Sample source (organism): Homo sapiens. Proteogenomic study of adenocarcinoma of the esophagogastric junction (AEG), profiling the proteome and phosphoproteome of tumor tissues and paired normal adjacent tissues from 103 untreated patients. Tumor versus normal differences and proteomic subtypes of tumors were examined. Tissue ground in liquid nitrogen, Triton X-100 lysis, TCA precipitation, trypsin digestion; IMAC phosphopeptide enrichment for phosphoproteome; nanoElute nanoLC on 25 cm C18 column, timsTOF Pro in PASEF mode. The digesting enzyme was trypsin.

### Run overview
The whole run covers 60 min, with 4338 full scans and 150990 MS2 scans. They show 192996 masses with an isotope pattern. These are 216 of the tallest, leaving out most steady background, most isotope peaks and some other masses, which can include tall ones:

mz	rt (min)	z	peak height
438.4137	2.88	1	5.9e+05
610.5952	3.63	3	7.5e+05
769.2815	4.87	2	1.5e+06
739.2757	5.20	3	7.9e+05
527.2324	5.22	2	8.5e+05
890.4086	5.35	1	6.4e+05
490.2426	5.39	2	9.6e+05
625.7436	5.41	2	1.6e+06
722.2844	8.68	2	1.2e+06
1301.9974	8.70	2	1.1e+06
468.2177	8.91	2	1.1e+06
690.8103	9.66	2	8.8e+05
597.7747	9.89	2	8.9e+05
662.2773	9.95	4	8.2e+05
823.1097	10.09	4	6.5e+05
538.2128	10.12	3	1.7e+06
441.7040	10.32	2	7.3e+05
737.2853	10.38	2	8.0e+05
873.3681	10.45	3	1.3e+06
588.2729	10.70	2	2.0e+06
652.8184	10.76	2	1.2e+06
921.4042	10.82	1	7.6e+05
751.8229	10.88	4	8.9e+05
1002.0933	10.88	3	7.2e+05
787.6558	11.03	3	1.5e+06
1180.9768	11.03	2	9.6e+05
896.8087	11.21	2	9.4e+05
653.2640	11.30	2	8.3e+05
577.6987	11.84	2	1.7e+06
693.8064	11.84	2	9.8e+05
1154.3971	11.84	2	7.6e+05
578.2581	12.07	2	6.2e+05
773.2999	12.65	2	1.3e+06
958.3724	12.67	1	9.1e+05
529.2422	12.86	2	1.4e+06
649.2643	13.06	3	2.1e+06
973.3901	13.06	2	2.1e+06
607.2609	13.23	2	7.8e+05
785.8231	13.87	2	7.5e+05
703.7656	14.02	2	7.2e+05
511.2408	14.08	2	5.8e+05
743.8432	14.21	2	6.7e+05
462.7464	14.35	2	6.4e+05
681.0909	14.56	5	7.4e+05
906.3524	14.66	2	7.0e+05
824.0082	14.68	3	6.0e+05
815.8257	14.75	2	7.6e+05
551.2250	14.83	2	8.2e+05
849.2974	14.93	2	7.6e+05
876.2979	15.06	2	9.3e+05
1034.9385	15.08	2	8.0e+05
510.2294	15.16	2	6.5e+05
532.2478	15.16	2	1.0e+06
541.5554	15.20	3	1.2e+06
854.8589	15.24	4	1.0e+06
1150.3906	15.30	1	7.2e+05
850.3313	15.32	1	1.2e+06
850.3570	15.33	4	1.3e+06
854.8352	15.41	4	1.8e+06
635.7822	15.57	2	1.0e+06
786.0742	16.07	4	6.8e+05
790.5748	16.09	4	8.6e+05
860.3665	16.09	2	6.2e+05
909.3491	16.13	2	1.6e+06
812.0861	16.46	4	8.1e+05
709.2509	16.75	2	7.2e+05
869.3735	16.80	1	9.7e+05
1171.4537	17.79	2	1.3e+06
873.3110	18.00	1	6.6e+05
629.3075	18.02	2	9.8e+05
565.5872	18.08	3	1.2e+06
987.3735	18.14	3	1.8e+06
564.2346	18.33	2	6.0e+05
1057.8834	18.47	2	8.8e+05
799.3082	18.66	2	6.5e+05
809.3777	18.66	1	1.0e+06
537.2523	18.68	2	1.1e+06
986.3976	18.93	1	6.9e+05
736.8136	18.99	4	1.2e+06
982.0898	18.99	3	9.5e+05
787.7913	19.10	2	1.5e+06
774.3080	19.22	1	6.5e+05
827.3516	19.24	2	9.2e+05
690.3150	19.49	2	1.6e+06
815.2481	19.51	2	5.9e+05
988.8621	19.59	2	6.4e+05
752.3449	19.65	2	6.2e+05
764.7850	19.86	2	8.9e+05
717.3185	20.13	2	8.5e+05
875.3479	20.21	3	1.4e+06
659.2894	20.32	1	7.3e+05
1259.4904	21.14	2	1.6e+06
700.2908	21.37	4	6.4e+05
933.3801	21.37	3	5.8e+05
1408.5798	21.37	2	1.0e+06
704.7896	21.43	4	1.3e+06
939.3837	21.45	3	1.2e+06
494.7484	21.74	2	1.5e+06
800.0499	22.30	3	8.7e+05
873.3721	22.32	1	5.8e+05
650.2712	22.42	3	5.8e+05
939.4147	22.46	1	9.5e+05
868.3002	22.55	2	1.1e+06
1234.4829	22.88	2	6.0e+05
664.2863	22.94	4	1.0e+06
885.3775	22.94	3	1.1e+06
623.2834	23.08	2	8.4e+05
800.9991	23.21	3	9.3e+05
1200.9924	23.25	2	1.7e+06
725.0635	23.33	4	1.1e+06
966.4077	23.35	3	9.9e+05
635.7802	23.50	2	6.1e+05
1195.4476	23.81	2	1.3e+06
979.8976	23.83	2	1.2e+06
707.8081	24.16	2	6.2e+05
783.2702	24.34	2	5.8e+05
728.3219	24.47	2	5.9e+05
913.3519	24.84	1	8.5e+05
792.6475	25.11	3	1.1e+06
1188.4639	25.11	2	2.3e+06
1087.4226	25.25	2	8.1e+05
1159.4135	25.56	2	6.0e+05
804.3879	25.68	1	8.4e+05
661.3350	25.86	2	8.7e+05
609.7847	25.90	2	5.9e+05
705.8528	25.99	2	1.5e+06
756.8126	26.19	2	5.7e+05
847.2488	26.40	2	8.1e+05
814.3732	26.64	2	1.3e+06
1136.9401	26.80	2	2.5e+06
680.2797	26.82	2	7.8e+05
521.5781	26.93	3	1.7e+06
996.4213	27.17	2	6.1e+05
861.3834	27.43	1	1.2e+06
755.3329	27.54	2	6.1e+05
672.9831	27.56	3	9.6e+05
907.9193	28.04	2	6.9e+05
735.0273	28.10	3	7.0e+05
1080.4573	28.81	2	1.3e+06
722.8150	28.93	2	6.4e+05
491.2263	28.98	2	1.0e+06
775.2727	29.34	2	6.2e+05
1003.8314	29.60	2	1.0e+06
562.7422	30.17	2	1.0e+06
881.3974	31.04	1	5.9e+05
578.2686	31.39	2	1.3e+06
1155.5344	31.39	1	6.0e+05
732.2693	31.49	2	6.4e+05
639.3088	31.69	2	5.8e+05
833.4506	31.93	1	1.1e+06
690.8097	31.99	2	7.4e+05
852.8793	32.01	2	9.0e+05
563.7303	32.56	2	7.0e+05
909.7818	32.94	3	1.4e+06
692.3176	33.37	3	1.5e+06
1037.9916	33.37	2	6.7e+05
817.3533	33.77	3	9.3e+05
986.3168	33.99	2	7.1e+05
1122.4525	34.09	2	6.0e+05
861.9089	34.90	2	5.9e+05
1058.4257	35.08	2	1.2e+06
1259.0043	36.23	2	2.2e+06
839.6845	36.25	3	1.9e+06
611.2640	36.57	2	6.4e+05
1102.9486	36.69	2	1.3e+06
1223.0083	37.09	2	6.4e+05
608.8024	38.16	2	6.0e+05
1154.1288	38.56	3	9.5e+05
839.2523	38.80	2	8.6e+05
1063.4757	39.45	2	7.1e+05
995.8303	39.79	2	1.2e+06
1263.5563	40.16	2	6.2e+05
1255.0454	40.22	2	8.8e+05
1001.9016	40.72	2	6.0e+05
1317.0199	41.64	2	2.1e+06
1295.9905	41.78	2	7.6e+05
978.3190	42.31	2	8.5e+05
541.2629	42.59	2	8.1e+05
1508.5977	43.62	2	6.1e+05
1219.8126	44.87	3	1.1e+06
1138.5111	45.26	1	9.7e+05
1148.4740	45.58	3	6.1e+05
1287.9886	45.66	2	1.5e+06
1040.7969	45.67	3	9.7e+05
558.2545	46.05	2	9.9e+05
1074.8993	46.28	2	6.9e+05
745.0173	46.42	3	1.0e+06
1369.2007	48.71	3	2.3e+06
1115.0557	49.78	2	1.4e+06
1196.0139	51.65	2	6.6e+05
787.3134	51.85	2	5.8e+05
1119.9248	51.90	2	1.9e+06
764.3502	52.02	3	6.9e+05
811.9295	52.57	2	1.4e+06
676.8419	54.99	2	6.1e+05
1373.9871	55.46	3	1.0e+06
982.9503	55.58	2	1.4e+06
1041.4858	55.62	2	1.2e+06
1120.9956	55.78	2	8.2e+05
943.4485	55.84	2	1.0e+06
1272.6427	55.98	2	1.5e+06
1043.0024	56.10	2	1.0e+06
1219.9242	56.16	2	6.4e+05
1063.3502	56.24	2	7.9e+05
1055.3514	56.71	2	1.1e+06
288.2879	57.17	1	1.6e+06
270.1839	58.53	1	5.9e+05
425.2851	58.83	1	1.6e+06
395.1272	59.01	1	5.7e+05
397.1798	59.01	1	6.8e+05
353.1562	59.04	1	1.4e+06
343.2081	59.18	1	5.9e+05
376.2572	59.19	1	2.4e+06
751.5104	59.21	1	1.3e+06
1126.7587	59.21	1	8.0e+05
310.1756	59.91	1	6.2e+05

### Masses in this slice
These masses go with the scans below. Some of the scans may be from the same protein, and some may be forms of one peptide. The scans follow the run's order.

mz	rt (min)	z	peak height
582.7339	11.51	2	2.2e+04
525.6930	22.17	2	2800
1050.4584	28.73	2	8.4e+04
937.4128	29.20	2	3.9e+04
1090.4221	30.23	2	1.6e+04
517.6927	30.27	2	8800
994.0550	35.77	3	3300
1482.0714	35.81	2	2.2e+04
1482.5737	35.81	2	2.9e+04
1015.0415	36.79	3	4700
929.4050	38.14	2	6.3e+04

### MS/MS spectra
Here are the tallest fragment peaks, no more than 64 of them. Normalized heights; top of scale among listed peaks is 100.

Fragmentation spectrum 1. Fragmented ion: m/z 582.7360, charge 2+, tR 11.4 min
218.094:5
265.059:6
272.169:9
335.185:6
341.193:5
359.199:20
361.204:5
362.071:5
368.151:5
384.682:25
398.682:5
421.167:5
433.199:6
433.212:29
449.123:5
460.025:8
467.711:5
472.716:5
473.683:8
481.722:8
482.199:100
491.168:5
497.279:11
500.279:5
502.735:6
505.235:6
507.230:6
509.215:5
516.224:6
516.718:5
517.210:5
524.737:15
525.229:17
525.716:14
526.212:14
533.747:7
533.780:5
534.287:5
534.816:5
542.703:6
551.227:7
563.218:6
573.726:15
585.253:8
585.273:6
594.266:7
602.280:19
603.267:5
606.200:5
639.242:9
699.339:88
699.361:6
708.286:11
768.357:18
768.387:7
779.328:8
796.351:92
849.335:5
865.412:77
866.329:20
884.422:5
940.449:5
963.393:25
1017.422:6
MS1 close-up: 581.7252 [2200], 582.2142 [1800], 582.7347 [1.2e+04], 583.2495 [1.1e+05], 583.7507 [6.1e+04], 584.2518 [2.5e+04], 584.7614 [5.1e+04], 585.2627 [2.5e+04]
Rank 1: NSPS[+79.9663]PQDSPR
Probability: 0.99
Peaks accounted for:
265.059 → int. PS[+79.9663]
272.169 → y2
341.193 → y3-H2O
359.199 → y3
368.151 → b4-H3PO4
384.682 → y7-H3PO4++
433.212 → y8-H3PO4++
473.683 → y8-NH3++
482.199 → y8++
516.718 → y9-H2O++
517.210 → y9-NH3++
525.229 → int. PQDSP
525.716 → y9++
533.747 → parent-H3PO4++
573.726 → parent-H2O++
585.253 → y5-NH3
602.280 → y5
699.339 → y6
708.286 → b7-H3PO4
768.357 → y7-H3PO4
865.412 → y8-H3PO4
866.329 → y7
963.393 → y8

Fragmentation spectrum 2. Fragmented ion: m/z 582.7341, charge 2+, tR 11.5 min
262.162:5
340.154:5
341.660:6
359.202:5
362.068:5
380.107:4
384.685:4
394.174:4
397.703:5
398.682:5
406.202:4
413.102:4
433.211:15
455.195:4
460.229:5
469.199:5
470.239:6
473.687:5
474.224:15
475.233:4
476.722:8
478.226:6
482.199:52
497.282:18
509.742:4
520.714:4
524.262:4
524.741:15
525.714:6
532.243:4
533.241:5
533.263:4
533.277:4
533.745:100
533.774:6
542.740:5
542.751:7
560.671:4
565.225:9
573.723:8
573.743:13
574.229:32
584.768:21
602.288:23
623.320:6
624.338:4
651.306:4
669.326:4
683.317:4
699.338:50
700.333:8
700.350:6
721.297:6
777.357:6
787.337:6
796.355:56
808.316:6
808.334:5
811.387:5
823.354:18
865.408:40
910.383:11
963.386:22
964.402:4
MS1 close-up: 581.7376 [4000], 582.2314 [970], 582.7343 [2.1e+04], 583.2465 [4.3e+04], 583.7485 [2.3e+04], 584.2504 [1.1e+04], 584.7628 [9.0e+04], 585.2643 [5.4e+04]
Same precursor as scan 1 and at about the same time. Recurring here: that scan's y3, y5, y6, y8, y8++ and y9++.
Rank 1: NSPS[+79.9663]PQDSPR
Probability: 0.99
Peaks accounted for:
341.660 → y6-NH3++
359.202 → y3
384.685 → y7-H3PO4++
433.211 → y8-H3PO4++
473.687 → y8-NH3++
474.224 → y4
476.722 → y9-H3PO4++
482.199 → y8++
525.714 → y9++
533.745 → parent-H3PO4++
573.723 → parent-H2O++
574.229 → parent-NH3++
602.288 → y5
699.338 → y6
865.408 → y8-H3PO4
963.386 → y8

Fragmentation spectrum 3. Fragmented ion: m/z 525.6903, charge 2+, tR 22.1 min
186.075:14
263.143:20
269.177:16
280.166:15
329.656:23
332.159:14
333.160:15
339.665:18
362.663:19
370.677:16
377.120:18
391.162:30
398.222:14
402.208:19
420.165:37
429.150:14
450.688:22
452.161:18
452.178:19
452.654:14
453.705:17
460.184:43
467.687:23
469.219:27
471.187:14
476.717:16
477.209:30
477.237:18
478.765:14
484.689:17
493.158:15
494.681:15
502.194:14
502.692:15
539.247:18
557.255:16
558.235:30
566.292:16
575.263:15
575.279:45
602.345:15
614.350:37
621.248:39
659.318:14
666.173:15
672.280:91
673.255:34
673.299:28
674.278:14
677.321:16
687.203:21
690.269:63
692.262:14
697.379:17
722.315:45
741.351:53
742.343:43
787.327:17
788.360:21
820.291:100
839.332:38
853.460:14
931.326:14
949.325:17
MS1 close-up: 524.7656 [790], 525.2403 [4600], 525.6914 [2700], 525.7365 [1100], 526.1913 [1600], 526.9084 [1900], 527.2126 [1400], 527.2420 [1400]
Rank 1: TEM[+15.9949]DKS[+79.9663]PF
Probability: 0.99
Peaks accounted for:
263.143 → y2
332.159 → y3-H3PO4
391.162 → int. M[+15.9949]DK
476.717 → parent-H3PO4++
493.158 → b4
557.255 → b5-CH4SO
558.235 → y4
575.279 → y5-H3PO4
621.248 → b5
673.255 → y5
690.269 → b6-H3PO4
722.315 → y6-H3PO4
787.327 → b7-H3PO4
820.291 → y6
931.326 → y7-H2O
949.325 → y7

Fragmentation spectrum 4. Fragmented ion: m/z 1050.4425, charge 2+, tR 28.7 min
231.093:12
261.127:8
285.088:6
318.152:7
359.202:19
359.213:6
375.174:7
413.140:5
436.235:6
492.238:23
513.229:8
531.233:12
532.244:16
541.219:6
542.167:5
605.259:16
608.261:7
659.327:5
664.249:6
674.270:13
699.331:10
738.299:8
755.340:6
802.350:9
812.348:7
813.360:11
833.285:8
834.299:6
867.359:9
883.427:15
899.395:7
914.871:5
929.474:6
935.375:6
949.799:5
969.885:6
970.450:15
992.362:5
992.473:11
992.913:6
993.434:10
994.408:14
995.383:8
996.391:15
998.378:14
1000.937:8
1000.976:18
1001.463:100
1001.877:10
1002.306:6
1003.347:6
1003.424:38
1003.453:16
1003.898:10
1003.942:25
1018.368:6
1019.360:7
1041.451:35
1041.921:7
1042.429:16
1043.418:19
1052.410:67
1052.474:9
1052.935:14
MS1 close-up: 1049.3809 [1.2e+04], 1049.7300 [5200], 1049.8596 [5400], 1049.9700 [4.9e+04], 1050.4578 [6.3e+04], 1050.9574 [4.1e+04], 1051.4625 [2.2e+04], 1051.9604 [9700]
Rank 1: TEMDKS[+79.9663]PFNSPSPQDSPR
Probability: 0.98
Peaks accounted for:
231.093 → b2
359.202 → y3
542.167 → int. MDKS[+79.9663]
605.259 → b5
674.270 → b6-H3PO4
699.331 → y6
812.348 → y14++
883.427 → y8
914.871 → b16++
935.375 → y16++
970.450 → y9
998.378 → b8-H2O
1001.463 → parent-H3PO4++
1041.451 → parent-H2O++
1041.921 → parent-NH3++
1042.429 → parent-NH3++ M+1

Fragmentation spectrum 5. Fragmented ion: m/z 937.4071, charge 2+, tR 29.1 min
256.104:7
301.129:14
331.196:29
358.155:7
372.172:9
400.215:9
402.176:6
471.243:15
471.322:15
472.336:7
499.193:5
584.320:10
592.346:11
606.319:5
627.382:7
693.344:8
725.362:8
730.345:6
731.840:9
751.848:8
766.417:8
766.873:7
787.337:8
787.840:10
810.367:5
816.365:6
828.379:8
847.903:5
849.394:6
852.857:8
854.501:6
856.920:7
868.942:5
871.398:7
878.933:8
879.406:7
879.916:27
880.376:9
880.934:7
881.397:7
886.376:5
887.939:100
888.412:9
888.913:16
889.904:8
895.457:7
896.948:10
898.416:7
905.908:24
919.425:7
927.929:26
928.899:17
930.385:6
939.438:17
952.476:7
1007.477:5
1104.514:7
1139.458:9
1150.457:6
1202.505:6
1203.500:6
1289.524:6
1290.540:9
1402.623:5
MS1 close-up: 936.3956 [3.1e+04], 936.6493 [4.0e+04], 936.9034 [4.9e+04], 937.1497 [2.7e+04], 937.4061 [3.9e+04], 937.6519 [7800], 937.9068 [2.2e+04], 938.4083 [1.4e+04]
Rank 1: NWTEDM[+15.9949]EGGISS[+79.9663]PVKK
Probability: 0.80
Also possible: NWTEDM[+15.9949]EGGIS[+79.9663]SPVKK (prob. 0.10)
Fragments explained for the leading candidate:
301.129 → b2
402.176 → b3
471.322 → y4
627.382 → y6-H3PO4
725.362 → y6
787.337 → y14++
787.840 → y14++ M+1
854.501 → y9-H3PO4
880.376 → y15++
888.412 → parent-H3PO4++
888.913 → parent-H3PO4++ M+1
895.457 → y8
928.899 → parent-NH3++
952.476 → y9

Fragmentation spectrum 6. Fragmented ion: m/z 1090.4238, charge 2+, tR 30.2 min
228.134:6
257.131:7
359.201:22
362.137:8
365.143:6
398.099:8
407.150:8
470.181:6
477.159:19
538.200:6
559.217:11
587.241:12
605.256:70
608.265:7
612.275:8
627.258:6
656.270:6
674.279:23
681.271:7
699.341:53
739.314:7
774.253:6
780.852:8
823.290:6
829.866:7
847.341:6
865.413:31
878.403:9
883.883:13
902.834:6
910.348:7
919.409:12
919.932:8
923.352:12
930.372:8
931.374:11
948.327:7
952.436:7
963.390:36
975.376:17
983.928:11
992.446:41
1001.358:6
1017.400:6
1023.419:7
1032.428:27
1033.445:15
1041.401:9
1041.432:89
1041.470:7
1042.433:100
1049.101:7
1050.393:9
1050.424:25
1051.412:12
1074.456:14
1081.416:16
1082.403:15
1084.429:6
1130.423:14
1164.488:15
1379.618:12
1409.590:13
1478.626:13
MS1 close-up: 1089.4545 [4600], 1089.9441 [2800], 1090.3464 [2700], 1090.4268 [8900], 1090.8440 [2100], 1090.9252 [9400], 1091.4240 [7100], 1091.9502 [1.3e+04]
Compared with scan 4, the neutral mass is about 79.96 Da heavier. The peaks in common include that scan's b5, y3 and y6. Shifted by that mass, divided by the ion's charge: scan 4's y8 to 963.390, y9 to 1050.424, y16++ to 975.376.
Rank 1: TEMDKS[+79.9663]PFNSPS[+79.9663]PQDSPR
Probability: 0.98
Peaks accounted for:
359.201 → y3
362.137 → b3
477.159 → b4
587.241 → b5-H2O
605.256 → b5
656.270 → y11++
674.279 → b6-H3PO4
699.341 → y6
739.314 → y13-H3PO4++
865.413 → y8-H3PO4
952.436 → y9-H3PO4
963.390 → y8
975.376 → y16++
1041.432 → parent-H3PO4++
1050.424 → y9
1081.416 → parent-H2O++
1130.423 → b9

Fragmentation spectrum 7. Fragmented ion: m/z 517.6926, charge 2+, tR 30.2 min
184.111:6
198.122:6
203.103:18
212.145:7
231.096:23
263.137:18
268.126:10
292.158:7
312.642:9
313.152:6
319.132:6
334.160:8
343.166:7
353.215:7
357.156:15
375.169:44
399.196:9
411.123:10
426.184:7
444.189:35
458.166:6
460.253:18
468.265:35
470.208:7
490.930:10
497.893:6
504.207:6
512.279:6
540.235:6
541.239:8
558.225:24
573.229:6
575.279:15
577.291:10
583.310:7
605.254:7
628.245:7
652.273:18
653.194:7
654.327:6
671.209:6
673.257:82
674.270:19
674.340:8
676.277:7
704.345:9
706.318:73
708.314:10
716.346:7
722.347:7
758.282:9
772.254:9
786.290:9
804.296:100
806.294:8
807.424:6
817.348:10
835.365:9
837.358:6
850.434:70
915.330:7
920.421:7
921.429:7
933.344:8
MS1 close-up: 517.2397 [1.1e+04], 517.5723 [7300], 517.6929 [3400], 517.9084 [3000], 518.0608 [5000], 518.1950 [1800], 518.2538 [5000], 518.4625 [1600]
Relative to scan 3, the neutral mass is about 16.00 Da lighter. Shared peaks include scan 3's y2, y4 and y5. Moved by the same mass: scan 3's b5 to 605.254, y6 to 804.296, y7 to 933.344.
Rank 1: TEMDKS[+79.9663]PF
Probability: 0.99
Peaks accounted for:
203.103 → a2
231.096 → b2
263.137 → y2
375.169 → int. MDK
411.123 → int. DKS[+79.9663]
458.166 → y7-H2O++
460.253 → y4-H3PO4
504.207 → int. EMDK
558.225 → y4
575.279 → y5-H3PO4
605.254 → b5
673.257 → y5
674.270 → b6-H3PO4
706.318 → y6-H3PO4
772.254 → b6
786.290 → y6-H2O
804.296 → y6
835.365 → y7-H3PO4
915.330 → y7-H2O
933.344 → y7

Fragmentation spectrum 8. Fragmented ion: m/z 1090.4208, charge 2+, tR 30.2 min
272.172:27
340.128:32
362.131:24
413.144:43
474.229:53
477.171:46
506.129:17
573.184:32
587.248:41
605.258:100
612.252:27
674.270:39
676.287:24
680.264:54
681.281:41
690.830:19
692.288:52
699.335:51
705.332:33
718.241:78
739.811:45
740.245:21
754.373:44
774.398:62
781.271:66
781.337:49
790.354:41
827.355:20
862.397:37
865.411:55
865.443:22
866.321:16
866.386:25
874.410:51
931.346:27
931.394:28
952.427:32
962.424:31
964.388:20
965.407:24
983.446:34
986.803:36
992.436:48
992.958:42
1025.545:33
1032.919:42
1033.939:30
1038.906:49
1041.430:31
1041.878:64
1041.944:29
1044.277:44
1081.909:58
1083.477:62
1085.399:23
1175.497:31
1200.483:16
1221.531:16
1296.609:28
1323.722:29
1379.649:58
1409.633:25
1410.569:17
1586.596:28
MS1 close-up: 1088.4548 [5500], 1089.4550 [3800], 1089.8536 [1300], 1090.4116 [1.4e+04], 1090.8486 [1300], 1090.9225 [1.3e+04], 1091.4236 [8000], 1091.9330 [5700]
Same precursor as scan 6 and at about the same time. A modification may sit on another residue here, which would move the fragments between the two sites. Shared peaks include that scan's b3, b4, b5 and y6.
Rank 1: TEMDKSPFNS[+79.9663]PS[+79.9663]PQDSPR
Probability: 0.85
Peaks accounted for:
272.172 → y2
362.131 → b3
474.229 → y4
477.171 → b4
587.248 → b5-H2O
605.258 → b5
674.270 → b6-H2O
692.288 → b6
699.335 → y6
781.271 → b13-NH3++
865.411 → y8-H3PO4
1041.430 → parent-H3PO4++
1081.909 → parent-NH3++

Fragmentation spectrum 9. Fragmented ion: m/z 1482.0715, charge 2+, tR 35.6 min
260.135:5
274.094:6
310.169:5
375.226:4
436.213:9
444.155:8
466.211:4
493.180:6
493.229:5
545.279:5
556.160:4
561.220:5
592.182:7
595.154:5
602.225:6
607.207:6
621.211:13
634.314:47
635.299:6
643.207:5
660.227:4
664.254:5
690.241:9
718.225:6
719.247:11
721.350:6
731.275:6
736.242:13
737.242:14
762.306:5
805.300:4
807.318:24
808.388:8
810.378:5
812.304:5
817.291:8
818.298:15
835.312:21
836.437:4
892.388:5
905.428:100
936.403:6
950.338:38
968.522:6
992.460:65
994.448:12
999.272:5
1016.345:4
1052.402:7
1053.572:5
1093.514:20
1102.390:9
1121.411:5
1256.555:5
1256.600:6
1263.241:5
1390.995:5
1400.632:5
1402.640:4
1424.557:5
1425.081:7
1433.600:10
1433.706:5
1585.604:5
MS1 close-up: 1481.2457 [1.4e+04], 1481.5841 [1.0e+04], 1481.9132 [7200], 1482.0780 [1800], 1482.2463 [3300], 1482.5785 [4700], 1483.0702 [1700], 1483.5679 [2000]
Rank 1: SGSMEEDVDTS[+79.9663]PGGDYYTSPSSPTSSSR
Probability: 0.80
Also possible: SGSMEEDVDT[+79.9663]SPGGDYYTSPSSPTSSSR (prob. 0.05)
Fragments explained for the leading candidate:
436.213 → y4
621.211 → b6
634.314 → y6
718.225 → b7-H2O
721.350 → y7
736.242 → b7
807.318 → a8
817.291 → b8-H2O
835.312 → b8
905.428 → y9
950.338 → b9
992.460 → y10
1093.514 → y11

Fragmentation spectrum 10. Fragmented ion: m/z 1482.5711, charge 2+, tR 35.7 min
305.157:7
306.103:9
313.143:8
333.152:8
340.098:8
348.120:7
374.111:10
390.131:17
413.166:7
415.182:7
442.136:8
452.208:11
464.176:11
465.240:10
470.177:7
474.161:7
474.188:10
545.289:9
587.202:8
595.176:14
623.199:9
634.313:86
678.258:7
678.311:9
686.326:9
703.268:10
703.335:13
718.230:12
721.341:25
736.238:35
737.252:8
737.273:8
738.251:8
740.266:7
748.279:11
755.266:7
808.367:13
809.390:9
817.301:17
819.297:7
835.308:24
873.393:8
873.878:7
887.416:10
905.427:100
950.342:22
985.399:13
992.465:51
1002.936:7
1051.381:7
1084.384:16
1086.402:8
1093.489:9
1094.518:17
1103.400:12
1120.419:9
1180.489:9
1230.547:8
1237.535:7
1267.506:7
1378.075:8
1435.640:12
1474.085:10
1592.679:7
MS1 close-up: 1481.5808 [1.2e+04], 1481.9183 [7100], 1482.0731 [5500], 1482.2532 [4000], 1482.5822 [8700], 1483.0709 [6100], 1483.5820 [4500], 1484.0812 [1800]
Rank 1: SGSMEEDVDTS[+79.9663]PGGDYYTSPSSPTSSSR via the M+1 peak
Probability: 0.85
Peaks accounted for:
348.120 → int. SME
390.131 → int. MEE
474.161 → b5-H2O
634.313 → y6
703.335 → y7-H2O
718.230 → b7-H2O
721.341 → y7
736.238 → b7
808.367 → y8
817.301 → b8-H2O
835.308 → b8
873.393 → y17++
887.416 → y9-H2O
905.427 → y9
950.342 → b9
992.465 → y10
1051.381 → b10
1093.489 → y11
1120.419 → b11-H3PO4

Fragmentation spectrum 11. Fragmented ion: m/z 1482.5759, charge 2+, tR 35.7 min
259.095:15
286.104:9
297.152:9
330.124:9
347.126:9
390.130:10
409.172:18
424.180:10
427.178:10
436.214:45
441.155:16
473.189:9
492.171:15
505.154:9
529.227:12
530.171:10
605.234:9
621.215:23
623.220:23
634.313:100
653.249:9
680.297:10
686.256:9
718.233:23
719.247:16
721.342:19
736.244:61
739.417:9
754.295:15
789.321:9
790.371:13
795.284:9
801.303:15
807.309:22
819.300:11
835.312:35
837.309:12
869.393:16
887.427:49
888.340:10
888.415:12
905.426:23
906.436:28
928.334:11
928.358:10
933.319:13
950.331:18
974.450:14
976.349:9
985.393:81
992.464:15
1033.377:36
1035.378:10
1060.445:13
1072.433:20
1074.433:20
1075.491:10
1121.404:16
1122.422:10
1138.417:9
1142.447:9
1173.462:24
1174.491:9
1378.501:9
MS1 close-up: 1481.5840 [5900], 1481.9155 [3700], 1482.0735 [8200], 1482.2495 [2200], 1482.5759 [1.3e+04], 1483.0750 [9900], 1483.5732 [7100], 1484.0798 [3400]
Rank 1: SGSMEEDVDTSPGGDYYTSPS[+79.9663]SPTSSSR via the M+1 peak
Probability: 0.60
Also possible: SGSMEEDVDTSPGGDYYTSPSS[+79.9663]PTSSSR via the M+1 peak (prob. 0.30)
Fragments explained for the leading candidate:
390.130 → int. MEE
436.214 → y4
473.189 → int. EEDV
492.171 → b5
505.154 → int. MEED
621.215 → b6
634.313 → y6
653.249 → int. PGGDYY
718.233 → b7-H2O
721.342 → y7
736.244 → b7
790.371 → y8-H3PO4
835.312 → b8
887.427 → y9-H3PO4
888.340 → y8
950.331 → b9
974.450 → y10-H3PO4
985.393 → y9
1033.377 → b10-H2O
1072.433 → y10
1075.491 → y11-H3PO4
1138.417 → b11
1173.462 → y11

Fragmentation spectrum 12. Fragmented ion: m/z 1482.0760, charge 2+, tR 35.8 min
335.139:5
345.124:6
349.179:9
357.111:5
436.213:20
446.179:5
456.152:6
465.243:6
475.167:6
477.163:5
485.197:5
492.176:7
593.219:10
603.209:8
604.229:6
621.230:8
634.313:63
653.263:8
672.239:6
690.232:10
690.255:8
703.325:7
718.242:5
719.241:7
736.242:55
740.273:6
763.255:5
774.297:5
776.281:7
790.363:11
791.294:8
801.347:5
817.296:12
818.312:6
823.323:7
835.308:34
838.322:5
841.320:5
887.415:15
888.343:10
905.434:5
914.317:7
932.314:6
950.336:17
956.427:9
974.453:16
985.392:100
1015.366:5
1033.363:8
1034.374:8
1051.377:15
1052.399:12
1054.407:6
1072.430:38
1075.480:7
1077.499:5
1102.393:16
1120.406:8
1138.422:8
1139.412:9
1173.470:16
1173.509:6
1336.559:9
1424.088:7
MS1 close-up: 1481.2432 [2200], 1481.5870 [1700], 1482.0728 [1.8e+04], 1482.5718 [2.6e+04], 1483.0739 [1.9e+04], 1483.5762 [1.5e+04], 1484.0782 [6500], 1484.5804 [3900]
Rank 1: SGSMEEDVDTSPGGDYYTSPSS[+79.9663]PTSSSR
Probability: 0.95
Also possible: SGSMEEDVDTSPGGDYYTSPS[+79.9663]SPTSSSR (prob. 0.05)
Fragments explained for the leading candidate:
345.124 → b4-H2O
349.179 → y3
436.213 → y4
477.163 → int. SMEE
492.176 → b5
603.209 → b6-H2O
634.313 → y6
703.325 → y7-H3PO4
718.242 → b7-H2O
736.242 → b7
790.363 → y8-H3PO4
817.296 → b8-H2O
835.308 → b8
887.415 → y9-H3PO4
888.343 → y8
932.314 → b9-H2O
950.336 → b9
974.453 → y10-H3PO4
985.392 → y9
1033.363 → b10-H2O
1034.374 → b10-H2O M+1
1051.377 → b10
1054.407 → y10-H2O
1072.430 → y10
1120.406 → b11-H2O
1138.422 → b11
1173.470 → y11

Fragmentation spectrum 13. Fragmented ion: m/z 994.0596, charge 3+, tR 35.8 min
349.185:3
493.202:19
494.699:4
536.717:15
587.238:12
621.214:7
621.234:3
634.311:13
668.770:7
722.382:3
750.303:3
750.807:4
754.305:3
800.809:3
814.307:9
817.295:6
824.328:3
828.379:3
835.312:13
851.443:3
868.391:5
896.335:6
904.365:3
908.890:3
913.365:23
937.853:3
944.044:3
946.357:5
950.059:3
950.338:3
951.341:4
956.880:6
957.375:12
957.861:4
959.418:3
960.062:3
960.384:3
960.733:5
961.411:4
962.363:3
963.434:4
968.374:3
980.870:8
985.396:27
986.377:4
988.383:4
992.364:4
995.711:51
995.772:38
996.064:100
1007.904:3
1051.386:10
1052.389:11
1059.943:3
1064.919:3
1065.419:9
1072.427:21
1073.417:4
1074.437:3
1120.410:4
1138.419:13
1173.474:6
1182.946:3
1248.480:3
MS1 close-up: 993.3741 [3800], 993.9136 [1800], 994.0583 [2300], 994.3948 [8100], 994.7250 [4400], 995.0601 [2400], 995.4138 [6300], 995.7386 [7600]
Rank 1: SGSMEEDVDTSP[+15.9949]GGDYYTSPS[+79.9663]SPTSSSR via the M+1 peak
Probability: 0.90
Peaks accounted for:
349.185 → y3
493.202 → y9++
536.717 → y10++
587.238 → y11++
621.214 → b6
634.311 → y6
668.770 → y12++
750.303 → y13++
750.807 → y13++ M+1
817.295 → b8-H2O
835.312 → b8
950.338 → b9
951.341 → b9 M+1
968.374 → y9-NH3
985.396 → y9
1051.386 → b10
1052.389 → b10 M+1
1072.427 → y10
1120.410 → b11-H2O
1138.419 → b11
1173.474 → y11

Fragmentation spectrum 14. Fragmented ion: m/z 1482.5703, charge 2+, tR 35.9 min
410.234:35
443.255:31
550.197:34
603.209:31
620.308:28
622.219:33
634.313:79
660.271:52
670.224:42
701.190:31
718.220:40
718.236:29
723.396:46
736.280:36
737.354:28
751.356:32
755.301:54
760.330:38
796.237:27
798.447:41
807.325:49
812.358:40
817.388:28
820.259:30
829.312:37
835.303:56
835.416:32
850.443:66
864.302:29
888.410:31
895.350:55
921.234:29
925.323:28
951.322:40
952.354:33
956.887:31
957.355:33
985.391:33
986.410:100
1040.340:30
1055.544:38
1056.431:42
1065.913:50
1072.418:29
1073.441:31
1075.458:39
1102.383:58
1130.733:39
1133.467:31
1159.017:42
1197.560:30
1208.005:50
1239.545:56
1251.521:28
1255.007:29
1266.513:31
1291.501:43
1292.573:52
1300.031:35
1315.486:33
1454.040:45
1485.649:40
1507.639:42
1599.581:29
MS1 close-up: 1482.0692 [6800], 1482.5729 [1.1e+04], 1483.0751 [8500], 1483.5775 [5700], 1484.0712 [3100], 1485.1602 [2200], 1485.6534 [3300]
Rank 1: SGSMEEDVDTSPGGDYYTSPSS[+79.9663]PTSSSR via the M+1 peak
Probability: 0.40
Also possible: SGSMEEDVDTSPGGDYYTSPS[+79.9663]SPTSSSR via the M+1 peak (prob. 0.10); SGSMEEDVDTSPGGDYYTS[+79.9663]PSSPTSSSR via the M+1 peak (prob. 0.05)
Fragments explained for the leading candidate:
603.209 → b6-H2O
634.313 → y6
718.236 → b7-H2O
835.303 → b8
956.887 → y18++
985.391 → y9
1072.418 → y10

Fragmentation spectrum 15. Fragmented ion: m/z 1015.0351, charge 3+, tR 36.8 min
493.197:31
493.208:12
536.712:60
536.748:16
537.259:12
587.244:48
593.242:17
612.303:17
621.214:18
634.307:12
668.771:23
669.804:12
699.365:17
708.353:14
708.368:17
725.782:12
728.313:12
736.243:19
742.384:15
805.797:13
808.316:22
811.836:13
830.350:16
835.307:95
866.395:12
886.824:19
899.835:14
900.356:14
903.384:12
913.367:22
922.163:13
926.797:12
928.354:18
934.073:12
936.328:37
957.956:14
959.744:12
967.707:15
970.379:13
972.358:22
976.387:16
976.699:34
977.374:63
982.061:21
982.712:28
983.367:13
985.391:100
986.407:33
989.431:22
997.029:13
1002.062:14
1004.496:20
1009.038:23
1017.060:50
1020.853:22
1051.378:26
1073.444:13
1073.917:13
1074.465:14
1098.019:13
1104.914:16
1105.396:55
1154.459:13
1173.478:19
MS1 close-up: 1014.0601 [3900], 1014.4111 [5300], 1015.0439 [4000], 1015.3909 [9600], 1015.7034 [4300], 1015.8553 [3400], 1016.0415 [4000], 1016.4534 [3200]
Compared with scan 12, this peptide measures about 79.95 Da heavier. The peaks in common include that scan's b7, b8, b10, y6, y9 and y11.
Rank 1: SGSMEEDVDTS[+79.9663]PGGDYYTSPSS[+79.9663]PTSSSR
Probability: 0.65
Also possible: SGSMEEDVDTS[+79.9663]PGGDYYTSPS[+79.9663]SPTSSSR (prob. 0.15)
Fragments explained for the leading candidate:
493.208 → y9++
536.712 → y10++
537.259 → y5
587.244 → y11++
621.214 → b6
634.307 → y6
668.771 → y12++
736.243 → b7
835.307 → b8
913.367 → y17++
985.391 → y9
1009.038 → parent-H2O+++
1051.378 → b10
1104.914 → y20++
1154.459 → y21++
1173.478 → y11

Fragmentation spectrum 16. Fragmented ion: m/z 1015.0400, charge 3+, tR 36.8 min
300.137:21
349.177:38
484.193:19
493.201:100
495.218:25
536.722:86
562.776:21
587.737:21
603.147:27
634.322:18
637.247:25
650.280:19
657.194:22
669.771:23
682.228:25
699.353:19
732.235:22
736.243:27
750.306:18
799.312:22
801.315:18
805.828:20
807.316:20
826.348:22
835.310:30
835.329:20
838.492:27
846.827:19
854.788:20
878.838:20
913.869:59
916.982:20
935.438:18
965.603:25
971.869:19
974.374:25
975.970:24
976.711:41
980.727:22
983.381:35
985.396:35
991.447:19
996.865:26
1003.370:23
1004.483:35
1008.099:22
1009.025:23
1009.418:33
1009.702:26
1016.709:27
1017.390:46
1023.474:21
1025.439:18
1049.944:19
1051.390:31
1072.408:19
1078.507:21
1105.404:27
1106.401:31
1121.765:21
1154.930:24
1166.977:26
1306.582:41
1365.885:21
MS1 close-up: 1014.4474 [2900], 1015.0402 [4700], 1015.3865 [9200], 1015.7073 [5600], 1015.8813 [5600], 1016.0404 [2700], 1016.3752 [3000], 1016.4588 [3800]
Rank 1: SGSMEEDVDTSPGGDYYTS[+79.9663]PSS[+79.9663]PTSSSR
Probability: 0.30
Also possible: SGSMEEDVDTSPGGDYYT[+79.9663]SPSS[+79.9663]PTSSSR (prob. 0.20); SGSMEEDVDTS[+79.9663]PGGDYYTSPSS[+79.9663]PTSSSR (prob. 0.20); SGSMEEDVDTSPGGDY[+79.9663]YTSPSS[+79.9663]PTSSSR (prob. 0.05)
Fragments explained for the leading candidate:
349.177 → y3
484.193 → y9-H2O++
493.201 → y9++
634.322 → y6
736.243 → b7
801.315 → y7
807.316 → a8
835.310 → b8
985.396 → y9
996.865 → y18++
1009.025 → parent-H2O+++
1051.390 → b10

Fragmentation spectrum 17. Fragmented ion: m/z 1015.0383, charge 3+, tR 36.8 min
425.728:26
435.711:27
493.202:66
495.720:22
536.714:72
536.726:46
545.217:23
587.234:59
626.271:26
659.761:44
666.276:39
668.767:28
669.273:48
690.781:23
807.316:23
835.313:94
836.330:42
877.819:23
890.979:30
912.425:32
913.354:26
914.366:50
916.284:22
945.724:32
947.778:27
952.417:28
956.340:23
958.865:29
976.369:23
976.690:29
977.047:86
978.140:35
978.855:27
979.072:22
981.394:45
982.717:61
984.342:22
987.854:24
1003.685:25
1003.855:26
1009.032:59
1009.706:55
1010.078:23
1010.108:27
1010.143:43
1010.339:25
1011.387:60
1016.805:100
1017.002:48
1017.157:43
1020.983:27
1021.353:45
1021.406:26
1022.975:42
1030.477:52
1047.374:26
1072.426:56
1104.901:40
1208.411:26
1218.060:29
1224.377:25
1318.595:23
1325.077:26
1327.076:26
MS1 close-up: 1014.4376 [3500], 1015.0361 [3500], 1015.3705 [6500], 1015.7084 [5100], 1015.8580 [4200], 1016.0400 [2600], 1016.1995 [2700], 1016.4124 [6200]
Rank 1: SGSMEEDVDTS[+79.9663]PGGDYYTSPSS[+79.9663]PTSSSR
Probability: 0.25
Also possible: SGSMEEDVDTSPGGDYYT[+79.9663]SPSS[+79.9663]PTSSSR (prob. 0.10); SGSMEEDVDTS[+79.9663]PGGDYYTSPS[+79.9663]SPTSSSR (prob. 0.05); SGSMEEDVDTS[+79.9663]PGGDYYTSPSSPTS[+79.9663]SSR (prob. 0.05)
Fragments explained for the leading candidate:
493.202 → y9++
536.714 → y10++
587.234 → y11++
659.761 → y12-H2O++
668.767 → y12++
807.316 → a8
835.313 → b8
836.330 → y15++
913.354 → y17++
987.854 → y18-H2O++
1009.032 → parent-H2O+++
1047.374 → y19++
1072.426 → y10
1104.901 → y20++

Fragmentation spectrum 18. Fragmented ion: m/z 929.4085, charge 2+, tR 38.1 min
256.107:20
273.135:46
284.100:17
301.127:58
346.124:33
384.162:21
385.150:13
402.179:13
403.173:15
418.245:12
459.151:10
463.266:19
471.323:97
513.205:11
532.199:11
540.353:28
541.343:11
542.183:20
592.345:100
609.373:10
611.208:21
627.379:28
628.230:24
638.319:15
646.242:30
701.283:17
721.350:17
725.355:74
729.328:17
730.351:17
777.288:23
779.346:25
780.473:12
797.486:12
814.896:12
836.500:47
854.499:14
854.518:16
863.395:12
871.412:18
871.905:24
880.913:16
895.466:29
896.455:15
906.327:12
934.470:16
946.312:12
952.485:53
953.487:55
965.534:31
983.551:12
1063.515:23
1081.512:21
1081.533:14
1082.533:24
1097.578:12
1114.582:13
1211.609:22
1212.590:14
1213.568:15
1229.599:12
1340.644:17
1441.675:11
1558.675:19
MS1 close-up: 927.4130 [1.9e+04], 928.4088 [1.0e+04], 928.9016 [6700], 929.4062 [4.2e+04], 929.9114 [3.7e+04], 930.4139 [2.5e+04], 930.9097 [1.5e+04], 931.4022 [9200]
Rank 1: NWTEDMEGGISS[+79.9663]PVKK
Probability: 0.98
Peaks accounted for:
273.135 → a2
284.100 → b2-NH3
301.127 → b2
346.124 → int. TED
384.162 → b3-H2O
385.150 → b3-NH3
402.179 → b3
471.323 → y4
513.205 → b4-H2O
532.199 → int. WTED
540.353 → y5-H3PO4
627.379 → y6-H3PO4
628.230 → b5-H2O
638.319 → y5
646.242 → b5
725.355 → y6
730.351 → y14-H3PO4++
777.288 → b6
779.346 → y14++
797.486 → y8-H3PO4
854.518 → y9-H3PO4
863.395 → y15-H2O++
895.466 → y8
906.327 → b7
934.470 → y9-H2O
946.312 → b8-NH3
952.485 → y9
953.487 → y9 M+1
983.551 → y10-H3PO4
1063.515 → y10-H2O
1081.533 → y10
1114.582 → y11-H3PO4
1212.590 → y11
1229.599 → y12-H3PO4

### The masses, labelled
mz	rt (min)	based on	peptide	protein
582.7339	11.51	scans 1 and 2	NSPS[+79.9663]PQDSPR	NFIC
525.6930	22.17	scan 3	TEM[+15.9949]DKS[+79.9663]PF	NFIC
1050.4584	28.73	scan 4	TEMDKS[+79.9663]PFNSPSPQDSPR	NFIC
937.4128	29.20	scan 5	NWTEDM[+15.9949]EGGISS[+79.9663]PVKK (site uncertain)	NFIC
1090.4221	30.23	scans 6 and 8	TEMDKS[+79.9663]PFNSPS[+79.9663]PQDSPR	NFIC
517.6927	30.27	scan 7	TEMDKS[+79.9663]PF	NFIC
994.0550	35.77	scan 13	SGSMEEDVDTSP[+15.9949]GGDYYTSPS[+79.9663]SPTSSSR via the M+1 peak	NFIC
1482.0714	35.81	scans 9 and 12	SGSMEEDVDTSPGGDYYTSPSS[+79.9663]PTSSSR (site uncertain)	NFIC
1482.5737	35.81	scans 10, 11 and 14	SGSMEEDVDTS[+79.9663]PGGDYYTSPSSPTSSSR via the M+1 peak	NFIC
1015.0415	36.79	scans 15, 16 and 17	SGSMEEDVDTS[+79.9663]PGGDYYTSPSS[+79.9663]PTSSSR (uncertain)	NFIC, if the peptide is right
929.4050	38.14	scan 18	NWTEDMEGGISS[+79.9663]PVKK	NFIC

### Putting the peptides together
- Scans 1, 2, 3, 4, 5, 6, 7, 8, 9, 10, 11, 12, 13 and 18: 5 peptides of Nuclear factor 1 C-type (NFIC, P08651). These scans cover residues 284-345 of its 508 residues. Scans 14, 15, 16 and 17 may belong here too.